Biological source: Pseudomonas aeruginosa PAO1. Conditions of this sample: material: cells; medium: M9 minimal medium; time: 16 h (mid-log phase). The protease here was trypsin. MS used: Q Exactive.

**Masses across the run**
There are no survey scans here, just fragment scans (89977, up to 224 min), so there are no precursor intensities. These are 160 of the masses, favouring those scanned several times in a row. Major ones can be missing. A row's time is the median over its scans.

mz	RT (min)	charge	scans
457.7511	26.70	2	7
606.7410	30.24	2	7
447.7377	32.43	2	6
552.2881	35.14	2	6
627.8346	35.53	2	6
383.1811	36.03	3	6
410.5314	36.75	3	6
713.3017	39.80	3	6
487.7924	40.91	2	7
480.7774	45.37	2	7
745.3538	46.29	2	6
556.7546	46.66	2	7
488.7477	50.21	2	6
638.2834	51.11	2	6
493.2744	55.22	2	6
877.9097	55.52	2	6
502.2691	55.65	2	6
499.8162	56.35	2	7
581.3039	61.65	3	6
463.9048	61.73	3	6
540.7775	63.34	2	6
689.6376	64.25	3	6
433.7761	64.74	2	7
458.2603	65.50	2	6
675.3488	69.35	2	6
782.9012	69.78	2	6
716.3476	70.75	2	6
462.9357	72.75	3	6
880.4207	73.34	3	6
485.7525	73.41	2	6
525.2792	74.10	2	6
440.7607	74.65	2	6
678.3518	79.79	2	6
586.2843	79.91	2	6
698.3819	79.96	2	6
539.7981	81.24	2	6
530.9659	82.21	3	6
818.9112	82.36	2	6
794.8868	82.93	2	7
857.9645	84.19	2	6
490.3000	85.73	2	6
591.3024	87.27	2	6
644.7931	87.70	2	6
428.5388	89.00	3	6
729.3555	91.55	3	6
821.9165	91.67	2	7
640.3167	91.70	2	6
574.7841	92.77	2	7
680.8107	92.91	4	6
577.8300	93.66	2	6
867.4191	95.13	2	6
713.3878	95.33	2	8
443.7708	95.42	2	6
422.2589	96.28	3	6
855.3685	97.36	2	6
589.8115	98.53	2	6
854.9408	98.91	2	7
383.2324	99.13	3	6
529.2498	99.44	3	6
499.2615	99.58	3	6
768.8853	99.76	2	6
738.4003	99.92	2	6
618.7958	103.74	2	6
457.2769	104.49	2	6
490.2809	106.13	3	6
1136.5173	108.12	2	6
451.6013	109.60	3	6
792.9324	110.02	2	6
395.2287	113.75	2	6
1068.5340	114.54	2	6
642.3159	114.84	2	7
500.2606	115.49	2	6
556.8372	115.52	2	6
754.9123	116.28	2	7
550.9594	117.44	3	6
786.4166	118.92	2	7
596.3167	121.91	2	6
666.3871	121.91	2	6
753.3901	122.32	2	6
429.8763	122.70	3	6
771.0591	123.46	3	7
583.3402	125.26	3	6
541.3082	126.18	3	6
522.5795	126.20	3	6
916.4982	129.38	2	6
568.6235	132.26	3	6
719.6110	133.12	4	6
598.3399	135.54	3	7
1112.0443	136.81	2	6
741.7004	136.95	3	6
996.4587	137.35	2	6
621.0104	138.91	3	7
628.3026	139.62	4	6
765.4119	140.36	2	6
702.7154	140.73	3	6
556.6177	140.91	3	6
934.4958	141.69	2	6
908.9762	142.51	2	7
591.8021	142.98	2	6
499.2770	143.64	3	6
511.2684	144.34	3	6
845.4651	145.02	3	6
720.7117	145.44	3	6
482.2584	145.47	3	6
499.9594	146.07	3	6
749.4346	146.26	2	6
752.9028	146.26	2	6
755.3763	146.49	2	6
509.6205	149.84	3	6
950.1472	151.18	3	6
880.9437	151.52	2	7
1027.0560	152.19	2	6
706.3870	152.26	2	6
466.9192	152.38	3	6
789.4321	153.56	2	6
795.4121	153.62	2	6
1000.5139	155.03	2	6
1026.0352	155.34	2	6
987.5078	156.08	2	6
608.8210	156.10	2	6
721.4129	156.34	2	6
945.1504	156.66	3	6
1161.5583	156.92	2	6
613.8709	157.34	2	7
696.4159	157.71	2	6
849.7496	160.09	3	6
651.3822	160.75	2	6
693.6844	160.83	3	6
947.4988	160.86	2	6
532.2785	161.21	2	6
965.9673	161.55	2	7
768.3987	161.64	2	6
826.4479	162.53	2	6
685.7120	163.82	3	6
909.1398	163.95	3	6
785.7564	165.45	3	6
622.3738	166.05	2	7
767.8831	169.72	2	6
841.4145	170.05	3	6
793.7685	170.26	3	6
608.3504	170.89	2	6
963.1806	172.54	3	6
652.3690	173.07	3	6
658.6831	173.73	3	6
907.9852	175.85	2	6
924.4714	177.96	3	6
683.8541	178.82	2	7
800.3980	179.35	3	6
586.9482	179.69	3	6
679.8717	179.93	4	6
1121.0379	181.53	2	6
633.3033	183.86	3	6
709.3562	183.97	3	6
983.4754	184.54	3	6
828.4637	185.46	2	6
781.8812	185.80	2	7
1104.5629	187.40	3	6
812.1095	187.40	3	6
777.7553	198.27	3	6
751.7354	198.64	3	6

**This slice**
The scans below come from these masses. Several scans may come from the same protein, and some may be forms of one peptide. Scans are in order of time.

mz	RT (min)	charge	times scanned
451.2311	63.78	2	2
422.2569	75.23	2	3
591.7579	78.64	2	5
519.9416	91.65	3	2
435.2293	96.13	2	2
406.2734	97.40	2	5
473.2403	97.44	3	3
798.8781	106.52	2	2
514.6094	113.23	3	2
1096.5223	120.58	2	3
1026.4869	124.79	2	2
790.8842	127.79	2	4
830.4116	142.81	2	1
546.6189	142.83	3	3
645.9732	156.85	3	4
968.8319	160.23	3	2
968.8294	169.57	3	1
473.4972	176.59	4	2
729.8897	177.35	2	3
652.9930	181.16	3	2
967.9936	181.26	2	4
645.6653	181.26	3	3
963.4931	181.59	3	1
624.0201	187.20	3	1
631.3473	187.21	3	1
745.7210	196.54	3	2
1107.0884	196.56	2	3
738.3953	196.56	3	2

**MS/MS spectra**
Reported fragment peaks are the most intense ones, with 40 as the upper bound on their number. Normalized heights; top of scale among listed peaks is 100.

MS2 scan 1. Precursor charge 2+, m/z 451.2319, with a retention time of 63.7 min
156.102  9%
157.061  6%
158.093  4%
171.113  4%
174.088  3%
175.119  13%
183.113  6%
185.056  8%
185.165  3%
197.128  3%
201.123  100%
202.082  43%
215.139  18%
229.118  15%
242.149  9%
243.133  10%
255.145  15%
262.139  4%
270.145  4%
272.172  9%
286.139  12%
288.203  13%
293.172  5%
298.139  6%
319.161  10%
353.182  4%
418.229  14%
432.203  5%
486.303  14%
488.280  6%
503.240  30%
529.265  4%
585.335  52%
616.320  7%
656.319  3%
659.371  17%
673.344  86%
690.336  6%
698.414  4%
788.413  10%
Matched peaks: 175.119 -> y1 +R, 272.172 -> y2 +P, 432.203 -> y3 +C[+57.0215], 503.240 -> y4 +A, 616.320 -> y5 +L, 673.344 -> y6 +G, 229.118 -> b2 +DI, 286.139 -> b3 +G, 158.093 -> y1-NH3, 255.145 -> y2-NH3, 656.319 -> y6-NH3, 201.123 -> a2, 171.113 -> internal IG, 242.149 -> internal GLA
Rank 1: DIGLAC[+57.0215]PR [99%]
From: Carbamoyl phosphate synthase large chain (carB, P38100)

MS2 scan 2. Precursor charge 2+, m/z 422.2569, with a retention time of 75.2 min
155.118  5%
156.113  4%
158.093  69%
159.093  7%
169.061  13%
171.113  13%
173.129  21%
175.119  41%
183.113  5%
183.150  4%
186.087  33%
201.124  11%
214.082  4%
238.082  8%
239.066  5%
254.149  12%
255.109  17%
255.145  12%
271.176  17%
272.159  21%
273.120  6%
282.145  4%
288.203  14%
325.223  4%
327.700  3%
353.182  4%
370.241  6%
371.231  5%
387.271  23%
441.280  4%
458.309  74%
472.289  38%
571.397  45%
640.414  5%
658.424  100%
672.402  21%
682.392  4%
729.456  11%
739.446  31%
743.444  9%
Matched peaks: 175.119 -> y1 +R, 288.203 -> y2 +L, 387.271 -> y3 +V, 458.309 -> y4 +A, 571.397 -> y5 +L, 658.424 -> y6 +S, 729.456 -> y7 +A, 186.087 -> b2 +NA, 273.120 -> b3 +S, 271.176 -> y2-NH3, 370.241 -> y3-NH3, 441.280 -> y4-NH3, 640.414 -> y6-H2O, 169.061 -> b2-NH3, 255.109 -> b3-H2O, 158.093 -> a2, 173.129 -> internal SL-CO, 183.113 -> internal SL-H2O, 201.124 -> internal SL
Rank 1: NASLAVLR [99%]
From: Carbamoyl phosphate synthase large chain (carB, P38100)
Probably mixed in: VATVSLPR, 2+, precursor 421.76. Ions: 171.113 -> b2, 272.159 -> b3, 371.231 -> b4, 472.289 -> y4, 672.402 -> y6, 743.444 -> y7

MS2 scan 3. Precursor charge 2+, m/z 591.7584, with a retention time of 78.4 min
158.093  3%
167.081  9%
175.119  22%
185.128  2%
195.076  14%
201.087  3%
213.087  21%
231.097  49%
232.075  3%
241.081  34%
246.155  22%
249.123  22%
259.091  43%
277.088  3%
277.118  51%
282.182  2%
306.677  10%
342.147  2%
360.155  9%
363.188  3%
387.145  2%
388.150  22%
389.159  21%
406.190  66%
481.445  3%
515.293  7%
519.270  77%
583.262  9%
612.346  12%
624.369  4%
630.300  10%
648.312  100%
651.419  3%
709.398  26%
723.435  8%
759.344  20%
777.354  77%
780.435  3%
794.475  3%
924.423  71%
Matched peaks: 175.119 -> y1 +R, 246.155 -> y2 +A, 406.190 -> y3 +C[+57.0215], 519.270 -> y4 +I, 648.312 -> y5 +E, 777.354 -> y6 +E, 924.423 -> y7 +F, 259.091 -> b2 +EE, 158.093 -> y1-NH3, 389.159 -> y3-NH3, 630.300 -> y5-H2O, 759.344 -> y6-H2O, 241.081 -> b2-H2O, 388.150 -> b3-H2O, 231.097 -> a2, 232.075 -> internal C[+57.0215]A, 249.123 -> internal EF-CO, 277.118 -> internal EF
Rank 1: EEFEEIC[+57.0215]AR [99%]
From: Carbamoyl phosphate synthase large chain (carB, P38100)

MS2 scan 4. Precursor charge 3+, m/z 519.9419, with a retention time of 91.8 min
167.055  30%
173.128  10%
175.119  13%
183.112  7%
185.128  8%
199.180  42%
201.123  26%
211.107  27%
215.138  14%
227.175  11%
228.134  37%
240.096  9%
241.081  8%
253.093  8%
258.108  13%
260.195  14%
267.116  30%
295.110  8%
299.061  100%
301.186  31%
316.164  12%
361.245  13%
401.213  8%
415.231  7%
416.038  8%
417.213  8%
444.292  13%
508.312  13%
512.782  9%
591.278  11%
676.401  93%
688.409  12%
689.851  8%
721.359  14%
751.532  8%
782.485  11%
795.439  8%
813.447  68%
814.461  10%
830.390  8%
Matched peaks: 260.195 -> y2 +LK, 361.245 -> y3 +T, 508.312 -> y4 +F, 676.401 -> y6 +PA, 228.134 -> b2 +VQ, 721.359 -> y12-NH3 2+, 211.107 -> b2-NH3, 316.164 -> internal PAF, 417.213 -> internal PAFT
Rank 1: VQELM[+15.9949]QHPAFTLK [99%]
From: Aminopeptidase N (pepN, Q9HZC5)

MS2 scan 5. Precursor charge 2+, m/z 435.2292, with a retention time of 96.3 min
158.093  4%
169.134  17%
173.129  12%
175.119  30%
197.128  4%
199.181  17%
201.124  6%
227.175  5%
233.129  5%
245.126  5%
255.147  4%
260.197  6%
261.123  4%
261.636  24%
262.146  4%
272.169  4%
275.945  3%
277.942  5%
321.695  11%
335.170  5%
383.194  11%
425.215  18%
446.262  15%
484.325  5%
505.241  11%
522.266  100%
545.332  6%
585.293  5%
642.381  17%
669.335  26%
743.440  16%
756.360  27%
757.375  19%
Matched peaks: 175.119 -> y1 +R, 262.146 -> y2 +S, 425.215 -> y3 +Y, 522.266 -> y4 +P, 261.636 -> y4 2+, 669.335 -> y5 +F, 335.170 -> y5 2+, 756.360 -> y6 +S, 201.124 -> b2 +LS, 158.093 -> y1-NH3, 245.126 -> y2-NH3, 505.241 -> y4-NH3, 173.129 -> a2, 233.129 -> internal PY-CO, 261.123 -> internal PY
Rank 1: LSFPYSR [99%]
From: Aminopeptidase N (pepN, Q9HZC5)

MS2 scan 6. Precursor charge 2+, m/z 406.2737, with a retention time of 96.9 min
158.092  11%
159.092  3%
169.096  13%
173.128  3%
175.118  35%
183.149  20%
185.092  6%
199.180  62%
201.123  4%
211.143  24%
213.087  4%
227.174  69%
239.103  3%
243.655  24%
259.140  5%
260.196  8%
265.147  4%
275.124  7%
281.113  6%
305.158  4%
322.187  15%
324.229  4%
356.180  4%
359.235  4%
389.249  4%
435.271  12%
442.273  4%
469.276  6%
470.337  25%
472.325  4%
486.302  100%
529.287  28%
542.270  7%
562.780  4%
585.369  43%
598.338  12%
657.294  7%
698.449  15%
Matched peaks: 175.118 -> y1 +R, 389.249 -> y3 +LT, 486.302 -> y4 +P, 243.655 -> y4 2+, 585.369 -> y5 +V, 698.449 -> y6 +L, 227.174 -> b2 +LL, 158.092 -> y1-NH3, 259.140 -> y2-NH3, 469.276 -> y4-NH3, 199.180 -> a2, 183.149 -> internal PL-CO, 211.143 -> internal PL
Rank 1: LLVPLTR [99%]
From: Aminopeptidase N (pepN, Q9HZC5)

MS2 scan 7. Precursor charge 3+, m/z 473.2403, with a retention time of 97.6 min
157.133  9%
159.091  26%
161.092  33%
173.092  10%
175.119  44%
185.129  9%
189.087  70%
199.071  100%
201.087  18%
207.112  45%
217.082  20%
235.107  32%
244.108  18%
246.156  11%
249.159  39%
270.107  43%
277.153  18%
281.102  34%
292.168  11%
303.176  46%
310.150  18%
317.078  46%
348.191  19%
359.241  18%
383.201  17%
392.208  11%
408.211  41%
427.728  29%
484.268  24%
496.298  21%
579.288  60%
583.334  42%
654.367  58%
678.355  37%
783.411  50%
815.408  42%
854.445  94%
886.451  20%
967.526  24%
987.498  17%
Matched peaks: 175.119 -> y1 +R, 246.156 -> y2 +A, 359.241 -> y3 +I, 496.298 -> y4 +H, 583.334 -> y5 +S, 292.168 -> y5 2+, 654.367 -> y6 +A, 783.411 -> y7 +E, 392.208 -> y7 2+, 854.445 -> y8 +A, 427.728 -> y8 2+, 967.526 -> y9 +L, 484.268 -> y9 2+, 217.082 -> b2 +DT, 383.201 -> y7-H2O 2+, 199.071 -> b2-H2O, 270.107 -> b3-H2O, 189.087 -> a2, 157.133 -> internal LA-CO, 173.092 -> internal TA, 185.129 -> internal LA, 201.087 -> internal AE, 207.112 -> internal AY-CO, 235.107 -> internal AY, 249.159 -> internal YL-CO, 277.153 -> internal YL, 348.191 -> internal AYL
Rank 1: DTAYLAEASHIAR [99%]
From: Aminopeptidase N (pepN, Q9HZC5)
Probably mixed in: TSGWTAHVFEQR, 3+, precursor 473.56. Ions: 303.176 -> y2, 579.288 -> y4, 678.355 -> y5, 886.451 -> y7, 987.498 -> y8

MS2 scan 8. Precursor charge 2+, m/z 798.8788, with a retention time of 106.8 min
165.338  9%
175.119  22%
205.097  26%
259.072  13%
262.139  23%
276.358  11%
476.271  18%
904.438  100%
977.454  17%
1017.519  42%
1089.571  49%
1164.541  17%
Matched peaks: 262.139 -> y2 +DK, 476.271 -> y4 +TI, 904.438 -> y9, 1017.519 -> y10 +I, 205.097 -> b2 +FG
Rank 1: FGVEM[+15.9949]IGANADTIDK [90%]
From: Carbamoyl phosphate synthase large chain (carB, P38100)

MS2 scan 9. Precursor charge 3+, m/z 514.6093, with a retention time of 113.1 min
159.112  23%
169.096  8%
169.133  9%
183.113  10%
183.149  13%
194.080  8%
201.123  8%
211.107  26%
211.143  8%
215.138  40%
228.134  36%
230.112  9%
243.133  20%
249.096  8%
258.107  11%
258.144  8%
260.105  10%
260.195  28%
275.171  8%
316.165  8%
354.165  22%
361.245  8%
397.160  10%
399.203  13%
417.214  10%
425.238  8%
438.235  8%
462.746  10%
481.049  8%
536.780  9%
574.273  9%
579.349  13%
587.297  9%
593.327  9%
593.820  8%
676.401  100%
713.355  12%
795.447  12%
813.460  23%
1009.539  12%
Compared with scan 4, the neutral mass is about 16.00 Da lighter. Shared peaks include scan 4's b2, y2, y3 and y6.
Matched peaks: 260.195 -> y2 +LK, 361.245 -> y3 +T, 579.349 -> y5 +AF, 676.401 -> y6 +P, 813.460 -> y7 +H, 536.780 -> y9 2+ +MQ, 593.327 -> y10 2+ +L, 228.134 -> b2 +VQ, 795.447 -> y7-H2O, 462.746 -> y8-NH3 2+, 713.355 -> y12-NH3 2+, 211.107 -> b2-NH3, 169.096 -> internal PA, 215.138 -> internal TL, 230.112 -> internal QE-CO, 243.133 -> internal EL, 258.107 -> internal QE, 260.105 -> internal MQ, 316.165 -> internal PAF, 417.214 -> internal PAFT
Rank 1: VQELMQHPAFTLK [99%]
From: Aminopeptidase N (pepN, Q9HZC5)

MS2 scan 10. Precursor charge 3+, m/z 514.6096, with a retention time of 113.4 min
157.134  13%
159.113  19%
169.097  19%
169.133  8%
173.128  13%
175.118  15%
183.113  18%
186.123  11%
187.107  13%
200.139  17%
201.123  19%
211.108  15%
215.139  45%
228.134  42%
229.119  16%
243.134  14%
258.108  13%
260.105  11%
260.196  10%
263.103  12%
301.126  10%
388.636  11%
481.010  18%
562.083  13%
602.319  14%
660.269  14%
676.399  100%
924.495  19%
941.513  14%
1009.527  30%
The same precursor as scan 9 and at about the same time. The peaks in common include that scan's b2, y2 and y6.
Matched peaks: 260.196 -> y2 +LK, 676.399 -> y6, 941.513 -> y8 +QH, 228.134 -> b2 +VQ, 924.495 -> y8-NH3, 211.108 -> b2-NH3, 200.139 -> a2
Rank 1: VQELMQHPAFTLK [90%]
From: Aminopeptidase N (pepN, Q9HZC5)

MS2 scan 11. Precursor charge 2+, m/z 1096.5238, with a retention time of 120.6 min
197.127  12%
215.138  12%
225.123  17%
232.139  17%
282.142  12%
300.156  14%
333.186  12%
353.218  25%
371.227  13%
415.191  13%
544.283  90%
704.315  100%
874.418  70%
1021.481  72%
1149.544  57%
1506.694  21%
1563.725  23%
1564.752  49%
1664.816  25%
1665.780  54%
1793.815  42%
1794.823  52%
Matched peaks: 232.139 -> y2 +GR, 333.186 -> y3 +T, 544.283 -> y5 +PN, 704.315 -> y6 +C[+57.0215], 874.418 -> y8 +GI, 1021.481 -> y9 +F, 1149.544 -> y10 +Q, 1506.694 -> y14, 1563.725 -> y15 +G, 1793.815 -> y17 +ET, 300.156 -> b3 +EIG, 225.123 -> b2-H2O, 282.142 -> b3-H2O, 215.138 -> a2, 1794.823 -> y17 iso1
Rank 1: EIGVETGGSNVQFGIC[+57.0215]PNTGR [99%]
From: Carbamoyl phosphate synthase large chain (carB, P38100)

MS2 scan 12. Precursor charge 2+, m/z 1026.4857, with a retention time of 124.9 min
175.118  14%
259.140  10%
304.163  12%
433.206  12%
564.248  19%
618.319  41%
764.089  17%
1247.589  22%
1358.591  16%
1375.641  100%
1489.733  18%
Matched peaks: 175.118 -> y1 +R, 618.319 -> y5, 1247.589 -> y11, 1375.641 -> y13 +GA, 304.163 -> b3 +FGV, 433.206 -> b4 +E, 564.248 -> b5 +M
Rank 1: FGVEMIGANADTIDKAEDR [90%]
From: Carbamoyl phosphate synthase large chain (carB, P38100)

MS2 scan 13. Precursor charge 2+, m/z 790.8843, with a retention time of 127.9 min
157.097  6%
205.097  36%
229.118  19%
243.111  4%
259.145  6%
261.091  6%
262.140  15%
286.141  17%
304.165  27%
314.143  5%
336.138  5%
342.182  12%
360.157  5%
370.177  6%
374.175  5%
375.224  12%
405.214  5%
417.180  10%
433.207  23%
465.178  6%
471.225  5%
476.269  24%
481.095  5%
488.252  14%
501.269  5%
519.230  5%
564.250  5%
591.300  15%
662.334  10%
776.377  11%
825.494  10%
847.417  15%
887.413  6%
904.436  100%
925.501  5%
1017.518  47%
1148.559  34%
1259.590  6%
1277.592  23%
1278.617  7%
Against scan 8, this peptide measures about 15.99 Da lighter. The peaks in common include scan 8's b2, y2, y4, y9 and y10.
Matched peaks: 262.140 -> y2 +DK, 375.224 -> y3 +I, 476.269 -> y4 +T, 591.300 -> y5 +D, 662.334 -> y6 +A, 776.377 -> y7 +N, 847.417 -> y8 +A, 904.436 -> y9 +G, 1017.518 -> y10 +I, 1148.559 -> y11 +M, 1277.592 -> y12 +E, 205.097 -> b2 +FG, 304.165 -> b3 +V, 433.207 -> b4 +E, 564.250 -> b5 +M, 887.413 -> y9-NH3, 1259.590 -> y12-H2O, 405.214 -> a4, 157.097 -> internal GV, 229.118 -> internal VE, 261.091 -> internal EM, 286.141 -> internal GVE, 314.143 -> internal GANA, 360.157 -> internal VEM, 374.175 -> internal EMI, 417.180 -> internal GVEM
Rank 1: FGVEMIGANADTIDK [99%]
From: Carbamoyl phosphate synthase large chain (carB, P38100)

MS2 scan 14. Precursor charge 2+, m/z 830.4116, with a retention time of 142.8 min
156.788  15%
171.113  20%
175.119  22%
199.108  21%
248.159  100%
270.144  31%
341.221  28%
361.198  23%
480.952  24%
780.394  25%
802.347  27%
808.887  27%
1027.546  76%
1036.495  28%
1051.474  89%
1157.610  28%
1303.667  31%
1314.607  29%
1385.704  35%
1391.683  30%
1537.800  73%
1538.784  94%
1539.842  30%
Matched peaks: 248.159 -> y2 +TK, 1027.546 -> y9, 1303.667 -> y11 +FE, 199.108 -> b2 +TP, 270.144 -> b3 +A, 1051.474 -> b10, 171.113 -> a2
Rank 1: TPASFEPAIDYVVTK plus a sodium ion in place of a proton (+21.982 Da), site not determined [40%]
From: Carbamoyl phosphate synthase large chain (carB, P38100), if the peptide is right

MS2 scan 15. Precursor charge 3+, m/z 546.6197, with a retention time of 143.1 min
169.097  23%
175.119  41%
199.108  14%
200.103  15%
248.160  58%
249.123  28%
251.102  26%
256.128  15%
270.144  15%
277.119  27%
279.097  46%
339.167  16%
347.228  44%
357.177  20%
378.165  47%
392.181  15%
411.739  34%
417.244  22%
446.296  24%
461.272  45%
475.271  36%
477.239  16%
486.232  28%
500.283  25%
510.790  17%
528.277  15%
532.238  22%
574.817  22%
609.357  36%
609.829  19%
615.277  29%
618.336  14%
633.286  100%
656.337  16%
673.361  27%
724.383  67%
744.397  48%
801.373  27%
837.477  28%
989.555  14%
Matched peaks: 248.160 -> y2 +TK, 347.228 -> y3 +V, 446.296 -> y4 +V, 609.357 -> y5 +Y, 724.383 -> y6 +D, 837.477 -> y7 +I, 199.108 -> b2 +TP, 270.144 -> b3 +A, 357.177 -> b4 +S, 633.286 -> b6 +FE, 801.373 -> b8 +PA, 339.167 -> b4-H2O, 486.232 -> b5-H2O, 615.277 -> b6-H2O, 169.097 -> internal PA, 249.123 -> internal FE-CO, 251.102 -> internal DY-CO, 256.128 -> internal PAS, 277.119 -> internal FE, 279.097 -> internal DY, 378.165 -> internal DYV, 392.181 -> internal IDY, 532.238 -> internal PASFE
Rank 1: TPASFEPAIDYVVTK [99%]
From: Carbamoyl phosphate synthase large chain (carB, P38100)

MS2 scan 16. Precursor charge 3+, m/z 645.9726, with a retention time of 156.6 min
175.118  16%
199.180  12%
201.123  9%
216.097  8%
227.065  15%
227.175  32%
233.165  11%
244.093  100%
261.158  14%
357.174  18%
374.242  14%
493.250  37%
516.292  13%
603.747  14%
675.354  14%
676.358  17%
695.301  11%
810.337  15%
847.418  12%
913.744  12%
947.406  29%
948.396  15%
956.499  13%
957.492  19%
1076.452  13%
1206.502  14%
Matched peaks: 175.118 -> y1 +R, 493.250 -> y4 +GFN, 695.301 -> y6 +SD, 810.337 -> y7 +D, 947.406 -> y8 +H, 1206.502 -> y10 +MQ, 603.747 -> y10 2+, 244.093 -> b2 +DQ, 357.174 -> b3 +L, 227.065 -> b2-NH3, 216.097 -> a2, 199.180 -> internal LL-CO, 227.175 -> internal LL, 233.165 -> internal LF-CO, 261.158 -> internal LF, 374.242 -> internal LLF
Rank 1: DQLLFLMQHDSDGFNR [99%]
From: Aminopeptidase N (pepN, Q9HZC5)

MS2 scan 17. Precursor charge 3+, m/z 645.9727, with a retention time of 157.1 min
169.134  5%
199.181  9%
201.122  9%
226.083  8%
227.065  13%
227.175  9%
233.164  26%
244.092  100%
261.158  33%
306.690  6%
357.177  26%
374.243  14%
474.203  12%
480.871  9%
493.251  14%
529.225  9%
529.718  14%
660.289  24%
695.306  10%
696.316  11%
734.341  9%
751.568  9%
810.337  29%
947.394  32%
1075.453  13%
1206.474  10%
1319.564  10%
The same precursor as scan 16. The peaks in common include scan 16's b2, b3, y4, y6, y7 and y8.
Matched peaks: 493.251 -> y4, 695.306 -> y6 +SD, 810.337 -> y7 +D, 947.394 -> y8 +H, 474.203 -> y8 2+, 1075.453 -> y9 +Q, 1206.474 -> y10 +M, 1319.564 -> y11 +L, 660.289 -> y11 2+, 244.092 -> b2 +DQ, 357.177 -> b3 +L, 529.225 -> y9-H2O 2+, 529.718 -> y9-NH3 2+, 226.083 -> b2-H2O, 227.065 -> b2-NH3, 199.181 -> internal LL-CO, 227.175 -> internal LL, 233.164 -> internal LF-CO, 261.158 -> internal LF, 374.243 -> internal LLF
Rank 1: DQLLFLMQHDSDGFNR [99%]
From: Aminopeptidase N (pepN, Q9HZC5)

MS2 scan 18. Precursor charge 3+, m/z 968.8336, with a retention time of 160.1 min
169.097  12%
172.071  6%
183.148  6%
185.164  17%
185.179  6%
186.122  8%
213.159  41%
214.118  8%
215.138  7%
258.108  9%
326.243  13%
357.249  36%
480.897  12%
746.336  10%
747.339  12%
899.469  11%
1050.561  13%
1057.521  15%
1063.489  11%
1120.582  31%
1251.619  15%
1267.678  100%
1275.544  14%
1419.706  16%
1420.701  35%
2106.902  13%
Matched peaks: 357.249 -> y3 +PIK, 1120.582 -> y10, 1251.619 -> y11 +M, 1419.706 -> y13 +PA, 213.159 -> b2 +VI, 326.243 -> b3 +L, 185.164 -> a2, 258.108 -> internal ADA
Rank 1: VILVNSNPATIM[+15.9949]TDPAMADATYIEPIK [60%]
From: Carbamoyl phosphate synthase large chain (carB, P38100), if the peptide is right

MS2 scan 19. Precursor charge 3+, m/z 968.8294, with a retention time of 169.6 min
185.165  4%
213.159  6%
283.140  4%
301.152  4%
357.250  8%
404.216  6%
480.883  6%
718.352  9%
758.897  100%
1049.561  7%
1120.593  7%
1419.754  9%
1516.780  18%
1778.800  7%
Matched peaks: 357.250 -> y3 +PIK, 1049.561 -> y9, 1120.593 -> y10 +A, 718.352 -> y13 2+ +PAM[+15.9949], 213.159 -> b2 +VI, 185.165 -> a2, 283.140 -> internal NPA, 301.152 -> internal VNS
Rank 1: VILVNSNPATIMTDPAM[+15.9949]ADATYIEPIK [35%] or VILVNSNPATIM[+15.9949]TDPAMADATYIEPIK [25%]
Too few site-determining ions to place the modification firmly.
From: Carbamoyl phosphate synthase large chain (carB, P38100), if the peptide is right

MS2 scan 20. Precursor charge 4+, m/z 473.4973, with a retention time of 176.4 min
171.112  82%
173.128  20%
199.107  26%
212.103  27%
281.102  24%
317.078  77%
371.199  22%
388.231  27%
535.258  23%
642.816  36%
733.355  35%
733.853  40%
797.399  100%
Matched peaks: 388.231 -> y4, 797.399 -> y15 2+, 199.107 -> b2 +TP, 371.199 -> y4-NH3, 171.112 -> a2
Rank 1: TPVGMRSPTAAMRFAAAR [40%]
From: Uncharacterized protein (PA3964, Q9HX52), if the peptide is right

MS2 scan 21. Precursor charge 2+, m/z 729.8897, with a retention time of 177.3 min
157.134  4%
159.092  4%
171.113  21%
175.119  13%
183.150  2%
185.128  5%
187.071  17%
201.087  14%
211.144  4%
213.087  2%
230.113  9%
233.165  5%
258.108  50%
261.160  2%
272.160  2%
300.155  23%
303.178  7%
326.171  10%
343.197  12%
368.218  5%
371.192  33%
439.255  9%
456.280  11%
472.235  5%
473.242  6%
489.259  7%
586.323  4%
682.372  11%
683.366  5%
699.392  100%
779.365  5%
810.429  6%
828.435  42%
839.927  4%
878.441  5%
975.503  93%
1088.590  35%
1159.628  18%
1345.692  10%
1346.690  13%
Matched peaks: 175.119 -> y1 +R, 303.178 -> y2 +Q, 489.259 -> y3 +W, 699.392 -> y5 +PL, 828.435 -> y6 +E, 975.503 -> y7 +F, 1088.590 -> y8 +L, 1159.628 -> y9 +A, 1345.692 -> y11 +GE, 171.113 -> b2 +IG, 300.155 -> b3 +E, 371.192 -> b4 +A, 472.235 -> y3-NH3, 682.372 -> y5-NH3, 810.429 -> y6-H2O, 272.160 -> a3, 343.197 -> a4, 157.134 -> internal AL-CO, 183.150 -> internal PL-CO, 185.128 -> internal AL, 187.071 -> internal GE, 201.087 -> internal EA, 211.144 -> internal PL, 233.165 -> internal LF-CO, 258.108 -> internal GEA, 261.160 -> internal LF, 159.092 -> immonium W, 1346.690 -> y11 iso1
Rank 1: IGEALFEPLWQR [99%]
From: Aminopeptidase N (pepN, Q9HZC5)

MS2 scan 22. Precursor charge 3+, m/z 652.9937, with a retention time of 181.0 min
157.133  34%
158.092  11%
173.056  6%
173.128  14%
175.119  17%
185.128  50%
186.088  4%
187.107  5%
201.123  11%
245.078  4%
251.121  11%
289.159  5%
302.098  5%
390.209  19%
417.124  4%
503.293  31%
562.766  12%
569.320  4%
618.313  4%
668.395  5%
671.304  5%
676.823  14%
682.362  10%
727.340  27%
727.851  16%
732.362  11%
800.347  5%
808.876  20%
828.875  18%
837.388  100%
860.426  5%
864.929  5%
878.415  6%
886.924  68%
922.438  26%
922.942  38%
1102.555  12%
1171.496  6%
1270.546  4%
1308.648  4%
Matched peaks: 175.119 -> y1 +R, 289.159 -> y3 +GG, 390.209 -> y4 +T, 503.293 -> y5 +I, 618.313 -> y6 +D, 732.362 -> y7 +N, 860.426 -> y8 +Q, 562.766 -> y10 2+ +E[+21.9819]L, 676.823 -> y12 2+ +LD, 727.340 -> y13 2+ +T, 808.876 -> y14 2+ +Y, 837.388 -> y15 2+ +G, 886.924 -> y16 2+ +V, 922.438 -> y17 2+ +A, 185.128 -> b2 +LA, 158.092 -> y1-NH3, 828.875 -> y15-NH3 2+, 878.415 -> y16-NH3 2+, 157.133 -> a2, 922.942 -> y17 2+ iso1
Rank 1: LAVGYTLDELQNDITGGR + a sodium ion in place of a proton (+21.982 Da) (site open) [90%]
From: Carbamoyl phosphate synthase large chain (carB, P38100)

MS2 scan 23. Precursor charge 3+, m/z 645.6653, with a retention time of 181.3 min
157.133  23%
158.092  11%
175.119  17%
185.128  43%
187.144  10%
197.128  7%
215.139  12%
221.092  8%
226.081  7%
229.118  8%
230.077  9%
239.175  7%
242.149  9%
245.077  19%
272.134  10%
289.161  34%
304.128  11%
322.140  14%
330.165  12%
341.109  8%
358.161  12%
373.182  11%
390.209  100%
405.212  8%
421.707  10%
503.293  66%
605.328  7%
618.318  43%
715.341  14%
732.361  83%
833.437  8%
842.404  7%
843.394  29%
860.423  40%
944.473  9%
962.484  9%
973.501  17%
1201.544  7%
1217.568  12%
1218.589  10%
Against scan 22, this peptide measures about 21.99 Da lighter. Shared peaks include scan 22's b2, y1, y3, y4, y5, y6, y7 and y8.
Matched peaks: 175.119 -> y1 +R, 289.161 -> y3 +GG, 390.209 -> y4 +T, 503.293 -> y5 +I, 618.318 -> y6 +D, 732.361 -> y7 +N, 860.423 -> y8 +Q, 973.501 -> y9 +L, 1217.568 -> y11 +DE, 185.128 -> b2 +LA, 605.328 -> b6, 833.437 -> b8 +LD, 962.484 -> b9 +E, 158.092 -> y1-NH3, 272.134 -> y3-NH3, 373.182 -> y4-NH3, 715.341 -> y7-NH3, 842.404 -> y8-H2O, 843.394 -> y8-NH3, 421.707 -> y8-H2O 2+, 944.473 -> b9-H2O, 157.133 -> a2, 187.144 -> internal TL-CO, 197.128 -> internal TL-H2O, 215.139 -> internal TL, 221.092 -> internal GY, 229.118 -> internal LD, 230.077 -> internal ND, 242.149 -> internal LQ, 245.077 -> internal DE, 304.128 -> internal GYT-H2O, 322.140 -> internal GYT, 330.165 -> internal TLD, 358.161 -> internal LDE
Rank 1: LAVGYTLDELQNDITGGR [99%]
From: Carbamoyl phosphate synthase large chain (carB, P38100)

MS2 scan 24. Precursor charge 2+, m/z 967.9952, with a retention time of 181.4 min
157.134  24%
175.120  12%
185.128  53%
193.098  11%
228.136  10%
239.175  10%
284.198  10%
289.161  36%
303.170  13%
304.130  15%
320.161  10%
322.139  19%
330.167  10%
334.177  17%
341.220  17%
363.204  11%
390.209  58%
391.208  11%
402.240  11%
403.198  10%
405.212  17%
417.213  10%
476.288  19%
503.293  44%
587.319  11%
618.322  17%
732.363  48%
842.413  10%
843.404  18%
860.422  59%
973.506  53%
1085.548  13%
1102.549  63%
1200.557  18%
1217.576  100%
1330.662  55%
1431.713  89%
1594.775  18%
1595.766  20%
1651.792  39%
The same neutral mass as scan 23, at another charge and at about the same time. Recurring here: scan 23's y3, y4, y5, y6, y7, y8, y9 and y11.
Matched peaks: 175.120 -> y1 +R, 289.161 -> y3 +GG, 390.209 -> y4 +T, 503.293 -> y5 +I, 618.322 -> y6 +D, 732.363 -> y7 +N, 860.422 -> y8 +Q, 973.506 -> y9 +L, 1102.549 -> y10 +E, 1217.576 -> y11 +D, 1330.662 -> y12 +L, 1431.713 -> y13 +T, 1594.775 -> y14 +Y, 1651.792 -> y15 +G, 185.128 -> b2 +LA, 284.198 -> b3 +V, 341.220 -> b4 +G, 842.413 -> y8-H2O, 843.404 -> y8-NH3, 1200.557 -> y11-NH3, 587.319 -> b6-H2O, 157.134 -> a2, 228.136 -> internal AVG, 304.130 -> internal GYT-H2O, 320.161 -> internal VGY, 322.139 -> internal GYT, 330.167 -> internal TLD, 1595.766 -> y14 iso1
Rank 1: LAVGYTLDELQNDITGGR [99%]
From: Carbamoyl phosphate synthase large chain (carB, P38100)

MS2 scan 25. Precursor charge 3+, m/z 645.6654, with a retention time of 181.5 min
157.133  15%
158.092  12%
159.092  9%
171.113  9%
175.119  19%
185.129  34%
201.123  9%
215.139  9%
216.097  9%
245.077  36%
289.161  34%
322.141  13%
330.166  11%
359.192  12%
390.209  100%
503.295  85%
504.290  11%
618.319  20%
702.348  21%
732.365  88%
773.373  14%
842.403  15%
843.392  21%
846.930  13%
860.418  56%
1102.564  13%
Same precursor as scan 23 and at about the same time. Shared peaks include that scan's b2, y1, y3, y4, y5, y6, y7 and y8.
Matched peaks: 175.119 -> y1 +R, 289.161 -> y3 +GG, 390.209 -> y4 +T, 503.295 -> y5 +I, 618.319 -> y6 +D, 732.365 -> y7 +N, 860.418 -> y8 +Q, 1102.564 -> y10 +EL, 185.129 -> b2 +LA, 504.290 -> b5 +VGY, 158.092 -> y1-NH3, 842.403 -> y8-H2O, 843.392 -> y8-NH3, 157.133 -> a2, 171.113 -> internal AV, 215.139 -> internal TL, 216.097 -> internal TGG, 245.077 -> internal DE, 322.141 -> internal GYT, 330.166 -> internal TLD
Rank 1: LAVGYTLDELQNDITGGR [99%]
From: Carbamoyl phosphate synthase large chain (carB, P38100)

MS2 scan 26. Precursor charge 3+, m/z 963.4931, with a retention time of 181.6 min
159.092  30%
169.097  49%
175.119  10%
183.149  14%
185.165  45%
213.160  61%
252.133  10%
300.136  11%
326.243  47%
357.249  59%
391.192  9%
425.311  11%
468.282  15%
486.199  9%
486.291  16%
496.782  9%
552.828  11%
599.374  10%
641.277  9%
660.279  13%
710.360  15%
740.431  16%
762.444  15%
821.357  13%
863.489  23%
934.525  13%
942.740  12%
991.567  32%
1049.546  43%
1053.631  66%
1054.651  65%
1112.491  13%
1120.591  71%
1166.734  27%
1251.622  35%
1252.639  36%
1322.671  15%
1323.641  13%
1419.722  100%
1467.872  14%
Matched peaks: 357.249 -> y3 +PIK, 486.291 -> y4 +E, 599.374 -> y5 +I, 762.444 -> y6 +Y, 863.489 -> y7 +T, 934.525 -> y8 +A, 1049.546 -> y9 +D, 1120.591 -> y10 +A, 1251.622 -> y11 +M, 1322.671 -> y12 +A, 1419.722 -> y13 +P, 710.360 -> y13 2+, 213.160 -> b2 +VI, 326.243 -> b3 +L, 425.311 -> b4 +V, 740.431 -> b7 +NSN, 468.282 -> y4-H2O, 991.567 -> b10-H2O, 185.165 -> a2, 169.097 -> internal PA, 300.136 -> internal PAM, 486.199 -> internal PAMAD
Rank 1: VILVNSNPATIMTDPAMADATYIEPIK [99%]
From: Carbamoyl phosphate synthase large chain (carB, P38100)

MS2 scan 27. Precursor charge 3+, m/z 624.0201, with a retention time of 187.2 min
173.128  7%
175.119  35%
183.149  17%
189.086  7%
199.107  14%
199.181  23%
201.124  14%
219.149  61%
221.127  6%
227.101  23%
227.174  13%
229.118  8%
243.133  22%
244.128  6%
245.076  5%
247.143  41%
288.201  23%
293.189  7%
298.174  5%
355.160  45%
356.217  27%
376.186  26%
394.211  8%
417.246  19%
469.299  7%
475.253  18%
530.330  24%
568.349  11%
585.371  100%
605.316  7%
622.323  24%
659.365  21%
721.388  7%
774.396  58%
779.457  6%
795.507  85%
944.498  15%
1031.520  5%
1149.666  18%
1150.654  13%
Matched peaks: 175.119 -> y1 +R, 288.201 -> y2 +L, 585.371 -> y5 +PSL, 293.189 -> y5 2+, 795.507 -> y7 +PL, 1149.666 -> y10 +PEQ, 247.143 -> b2 +FV, 394.211 -> b3 +F, 622.323 -> b5 +VE, 721.388 -> b6 +V, 568.349 -> y5-NH3, 219.149 -> a2, 173.128 -> internal SL-CO, 199.107 -> internal PE-CO, 201.124 -> internal SL, 227.101 -> internal PE, 229.118 -> internal VE, 298.174 -> internal LPS, 355.160 -> internal PEQ, 376.186 -> internal FVE, 475.253 -> internal VFVE
Rank 1: FVFVEVPEQPLPSLLR [99%]
From: Aminopeptidase N (pepN, Q9HZC5)
Probably mixed in: LIELLEESGIDELEIR, 3+, precursor 624.34. Ions: 227.174 -> b2, 356.217 -> b3, 417.246 -> y3, 469.299 -> b4, 530.330 -> y4, 774.396 -> y6, 944.498 -> y8

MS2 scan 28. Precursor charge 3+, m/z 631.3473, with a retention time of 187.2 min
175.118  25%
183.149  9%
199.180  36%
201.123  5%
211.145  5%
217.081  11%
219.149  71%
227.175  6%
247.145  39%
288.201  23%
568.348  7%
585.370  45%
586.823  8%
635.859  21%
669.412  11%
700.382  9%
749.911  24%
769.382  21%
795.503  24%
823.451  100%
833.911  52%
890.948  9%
Relative to scan 27, this peptide measures about 21.98 Da heavier. The peaks in common include scan 27's b2, y1, y2, y5 and y7.
Matched peaks: 175.118 -> y1 +R, 288.201 -> y2 +L, 585.370 -> y5 +PSL, 795.503 -> y7 +PL, 635.859 -> y11 2+, 700.382 -> y12 2+ +E, 749.911 -> y13 2+ +V, 823.451 -> y14 2+ +F, 247.145 -> b2 +FV, 568.348 -> y5-NH3, 219.149 -> a2, 183.149 -> internal PL-CO, 199.180 -> internal LL-CO, 201.123 -> internal SL, 211.145 -> internal PL, 227.175 -> internal LL
Rank 1: FVFVEVPEQPLPSLLR with a sodium ion in place of a proton (+21.982 Da) (unlocalised) [90%]
From: Aminopeptidase N (pepN, Q9HZC5)

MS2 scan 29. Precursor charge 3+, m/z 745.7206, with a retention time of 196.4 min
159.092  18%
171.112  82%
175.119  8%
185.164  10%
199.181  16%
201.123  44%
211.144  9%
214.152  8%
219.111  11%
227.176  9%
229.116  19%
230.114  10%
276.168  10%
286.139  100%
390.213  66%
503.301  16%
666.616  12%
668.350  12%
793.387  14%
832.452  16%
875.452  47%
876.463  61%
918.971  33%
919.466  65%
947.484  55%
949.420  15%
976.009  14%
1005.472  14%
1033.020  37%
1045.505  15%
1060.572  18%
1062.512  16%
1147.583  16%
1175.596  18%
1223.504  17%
Matched peaks: 390.213 -> y3 +GWK, 503.301 -> y4 +I, 832.452 -> y7 +ESL, 947.484 -> y8 +D, 1060.572 -> y9 +I, 875.452 -> y15 2+, 918.971 -> y16 2+ +S, 1033.020 -> y18 2+ +DL, 171.112 -> b2 +GL, 286.139 -> b3 +D, 949.420 -> b9, 1062.512 -> b10 +L, 1175.596 -> b11 +L, 199.181 -> internal LL-CO, 201.123 -> internal LS, 227.176 -> internal LL, 229.116 -> internal LD, 159.092 -> immonium W, 919.466 -> y16 2+ iso1
Rank 1: GLDLSPTNELLIDESLIGWK + a sodium ion in place of a proton (+21.982 Da) (site open) [90%]
From: Carbamoyl phosphate synthase large chain (carB, P38100)

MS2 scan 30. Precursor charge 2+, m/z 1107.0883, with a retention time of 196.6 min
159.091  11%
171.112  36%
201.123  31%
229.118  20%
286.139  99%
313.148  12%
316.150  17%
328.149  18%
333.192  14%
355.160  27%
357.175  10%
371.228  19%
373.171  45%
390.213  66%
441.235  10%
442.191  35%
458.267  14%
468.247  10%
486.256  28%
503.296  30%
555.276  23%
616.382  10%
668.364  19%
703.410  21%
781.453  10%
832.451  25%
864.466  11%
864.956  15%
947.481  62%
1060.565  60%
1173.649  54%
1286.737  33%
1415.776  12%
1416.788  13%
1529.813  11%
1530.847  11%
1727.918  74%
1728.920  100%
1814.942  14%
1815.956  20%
Against scan 29, this peptide measures about 21.98 Da lighter. Recurring here: that scan's b2, b3, y3, y4, y7, y8 and y9. Shifted by that mass, divided by the ion's charge: that scan's y15 2+ to 864.466.
Matched peaks: 333.192 -> y2 +WK, 390.213 -> y3 +G, 503.296 -> y4 +I, 616.382 -> y5 +L, 703.410 -> y6 +S, 832.451 -> y7 +E, 947.481 -> y8 +D, 1060.565 -> y9 +I, 1173.649 -> y10 +L, 1286.737 -> y11 +L, 1415.776 -> y12 +E, 1529.813 -> y13 +N, 1727.918 -> y15 +PT, 864.466 -> y15 2+, 1814.942 -> y16 +S, 171.112 -> b2 +GL, 286.139 -> b3 +D, 486.256 -> b5 +LS, 468.247 -> b5-H2O, 201.123 -> internal LS, 229.118 -> internal LD, 313.148 -> internal PTN, 316.150 -> internal DLS, 357.175 -> internal NEL, 371.228 -> internal SLIG, 442.191 -> internal PTNE, 555.276 -> internal PTNEL, 668.364 -> internal PTNELL, 159.091 -> immonium W, 1416.788 -> y12 iso1, 1728.920 -> y15 iso1, 1815.956 -> y16 iso1
Rank 1: GLDLSPTNELLIDESLIGWK [99%]
From: Carbamoyl phosphate synthase large chain (carB, P38100)

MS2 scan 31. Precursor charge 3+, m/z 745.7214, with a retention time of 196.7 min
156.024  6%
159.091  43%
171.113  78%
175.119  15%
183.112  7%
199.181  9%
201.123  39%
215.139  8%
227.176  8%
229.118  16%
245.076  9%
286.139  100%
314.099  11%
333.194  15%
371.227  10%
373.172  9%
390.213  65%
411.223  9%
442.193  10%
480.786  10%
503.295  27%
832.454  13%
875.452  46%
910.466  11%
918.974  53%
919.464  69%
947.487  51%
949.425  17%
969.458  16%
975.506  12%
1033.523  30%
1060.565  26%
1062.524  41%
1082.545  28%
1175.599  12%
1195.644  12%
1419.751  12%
Same precursor as scan 29 and at about the same time. The peaks in common include that scan's b11, y3, y4, y7, y8, y9, y15 2+ and y16 2+.
Matched peaks: 333.194 -> y2 +WK, 390.213 -> y3 +G, 503.295 -> y4 +I, 832.454 -> y7 +ESL, 947.487 -> y8 +D, 1060.565 -> y9 +I, 875.452 -> y15 2+, 918.974 -> y16 2+ +S, 975.506 -> y17 2+ +L, 171.113 -> b2 +GL, 286.139 -> b3 +D, 949.425 -> b9, 1062.524 -> b10 +L, 1175.599 -> b11 +L, 1419.751 -> y12-H2O, 910.466 -> y16-NH3 2+, 183.112 -> internal LS-H2O, 199.181 -> internal LL-CO, 201.123 -> internal LS, 227.176 -> internal LL, 229.118 -> internal LD, 245.076 -> internal DE, 371.227 -> internal SLIG, 159.091 -> immonium W
Rank 1: GLDLSPTNELLIDESLIGWK + a sodium ion in place of a proton (+21.982 Da) (site open) [90%]
From: Carbamoyl phosphate synthase large chain (carB, P38100)

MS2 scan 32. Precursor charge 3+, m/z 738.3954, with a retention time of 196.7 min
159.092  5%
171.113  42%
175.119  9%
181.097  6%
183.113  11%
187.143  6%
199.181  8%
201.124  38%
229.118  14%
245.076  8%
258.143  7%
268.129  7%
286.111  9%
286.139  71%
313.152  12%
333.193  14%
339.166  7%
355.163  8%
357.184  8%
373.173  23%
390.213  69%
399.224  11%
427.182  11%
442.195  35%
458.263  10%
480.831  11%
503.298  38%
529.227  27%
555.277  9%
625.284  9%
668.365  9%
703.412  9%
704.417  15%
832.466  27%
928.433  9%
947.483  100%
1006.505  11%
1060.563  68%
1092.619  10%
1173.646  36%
The same neutral mass as scan 30, in a different charge state and at about the same time. Recurring here: that scan's y2, y3, y4, y6, y7, y8, y9 and y10.
Matched peaks: 333.193 -> y2 +WK, 390.213 -> y3 +G, 503.298 -> y4 +I, 703.412 -> y6 +SL, 832.466 -> y7 +E, 947.483 -> y8 +D, 1060.563 -> y9 +I, 1173.646 -> y10 +L, 171.113 -> b2 +GL, 286.139 -> b3 +D, 399.224 -> b4 +L, 268.129 -> b3-H2O, 258.143 -> a3, 183.113 -> internal LS-H2O, 201.124 -> internal LS, 229.118 -> internal LD, 245.076 -> internal DE, 313.152 -> internal PTN, 442.195 -> internal PTNE, 555.277 -> internal PTNEL, 668.365 -> internal PTNELL, 159.092 -> immonium W
Rank 1: GLDLSPTNELLIDESLIGWK [99%]
From: Carbamoyl phosphate synthase large chain (carB, P38100)

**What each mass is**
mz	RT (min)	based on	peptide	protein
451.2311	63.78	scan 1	DIGLAC[+57.0215]PR	carB
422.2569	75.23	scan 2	NASLAVLR	carB
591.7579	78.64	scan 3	EEFEEIC[+57.0215]AR	carB
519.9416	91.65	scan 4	VQELM[+15.9949]QHPAFTLK	pepN
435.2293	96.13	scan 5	LSFPYSR	pepN
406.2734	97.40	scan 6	LLVPLTR	pepN
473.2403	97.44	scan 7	DTAYLAEASHIAR	pepN
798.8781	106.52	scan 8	FGVEM[+15.9949]IGANADTIDK	carB
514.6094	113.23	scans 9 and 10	VQELMQHPAFTLK	pepN
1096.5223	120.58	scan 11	EIGVETGGSNVQFGIC[+57.0215]PNTGR	carB
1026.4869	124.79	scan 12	FGVEMIGANADTIDKAEDR	carB
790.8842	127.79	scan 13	FGVEMIGANADTIDK	carB
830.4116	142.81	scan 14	TPASFEPAIDYVVTK + a sodium ion in place of a proton (+21.982 Da) (site open) (only a guess)	carB, if the peptide is right
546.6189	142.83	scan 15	TPASFEPAIDYVVTK	carB
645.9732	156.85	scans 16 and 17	DQLLFLMQHDSDGFNR	pepN
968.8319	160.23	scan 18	VILVNSNPATIM[+15.9949]TDPAMADATYIEPIK (uncertain)	carB, if the peptide is right
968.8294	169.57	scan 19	VILVNSNPATIMTDPAM[+15.9949]ADATYIEPIK (only a guess)	carB, if the peptide is right
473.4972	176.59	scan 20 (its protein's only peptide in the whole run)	TPVGMRSPTAAMRFAAAR (only a guess)	Uncharacterized protein (Q9HX52), if the peptide is right (rests on one peptide)
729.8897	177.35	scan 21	IGEALFEPLWQR	pepN
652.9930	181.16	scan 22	LAVGYTLDELQNDITGGR with a sodium ion in place of a proton (+21.982 Da); the site is not settled	carB
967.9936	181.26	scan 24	LAVGYTLDELQNDITGGR	carB
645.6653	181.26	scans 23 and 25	LAVGYTLDELQNDITGGR	carB
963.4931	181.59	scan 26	VILVNSNPATIMTDPAMADATYIEPIK	carB
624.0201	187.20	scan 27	FVFVEVPEQPLPSLLR	pepN
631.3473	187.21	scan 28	FVFVEVPEQPLPSLLR with a sodium ion in place of a proton (+21.982 Da) (unlocalised)	pepN
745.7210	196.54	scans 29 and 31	GLDLSPTNELLIDESLIGWK with a sodium ion in place of a proton (+21.982 Da); the site is not settled	carB
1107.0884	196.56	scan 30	GLDLSPTNELLIDESLIGWK	carB
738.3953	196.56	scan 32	GLDLSPTNELLIDESLIGWK	carB

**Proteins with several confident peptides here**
- Scans 1, 2, 3, 8, 11, 12, 13, 15, 22, 23, 24, 25, 26, 29, 30, 31 and 32: 10 peptides of Carbamoyl phosphate synthase large chain (carB, P38100). These scans cover residues 44-70, 111-129, 138-145, 186-214, 266-294 and 326-358 of its 1073 residues. Scans 14, 18 and 19 may belong here too.
- Scans 4, 5, 6, 7, 9, 10, 16, 17, 21, 27 and 28: 7 peptides of Aminopeptidase N (pepN, Q9HZC5). These scans cover residues 529-544, 552-574, 658-669, 679-691, 780-792 and 841-847 of its 885 residues.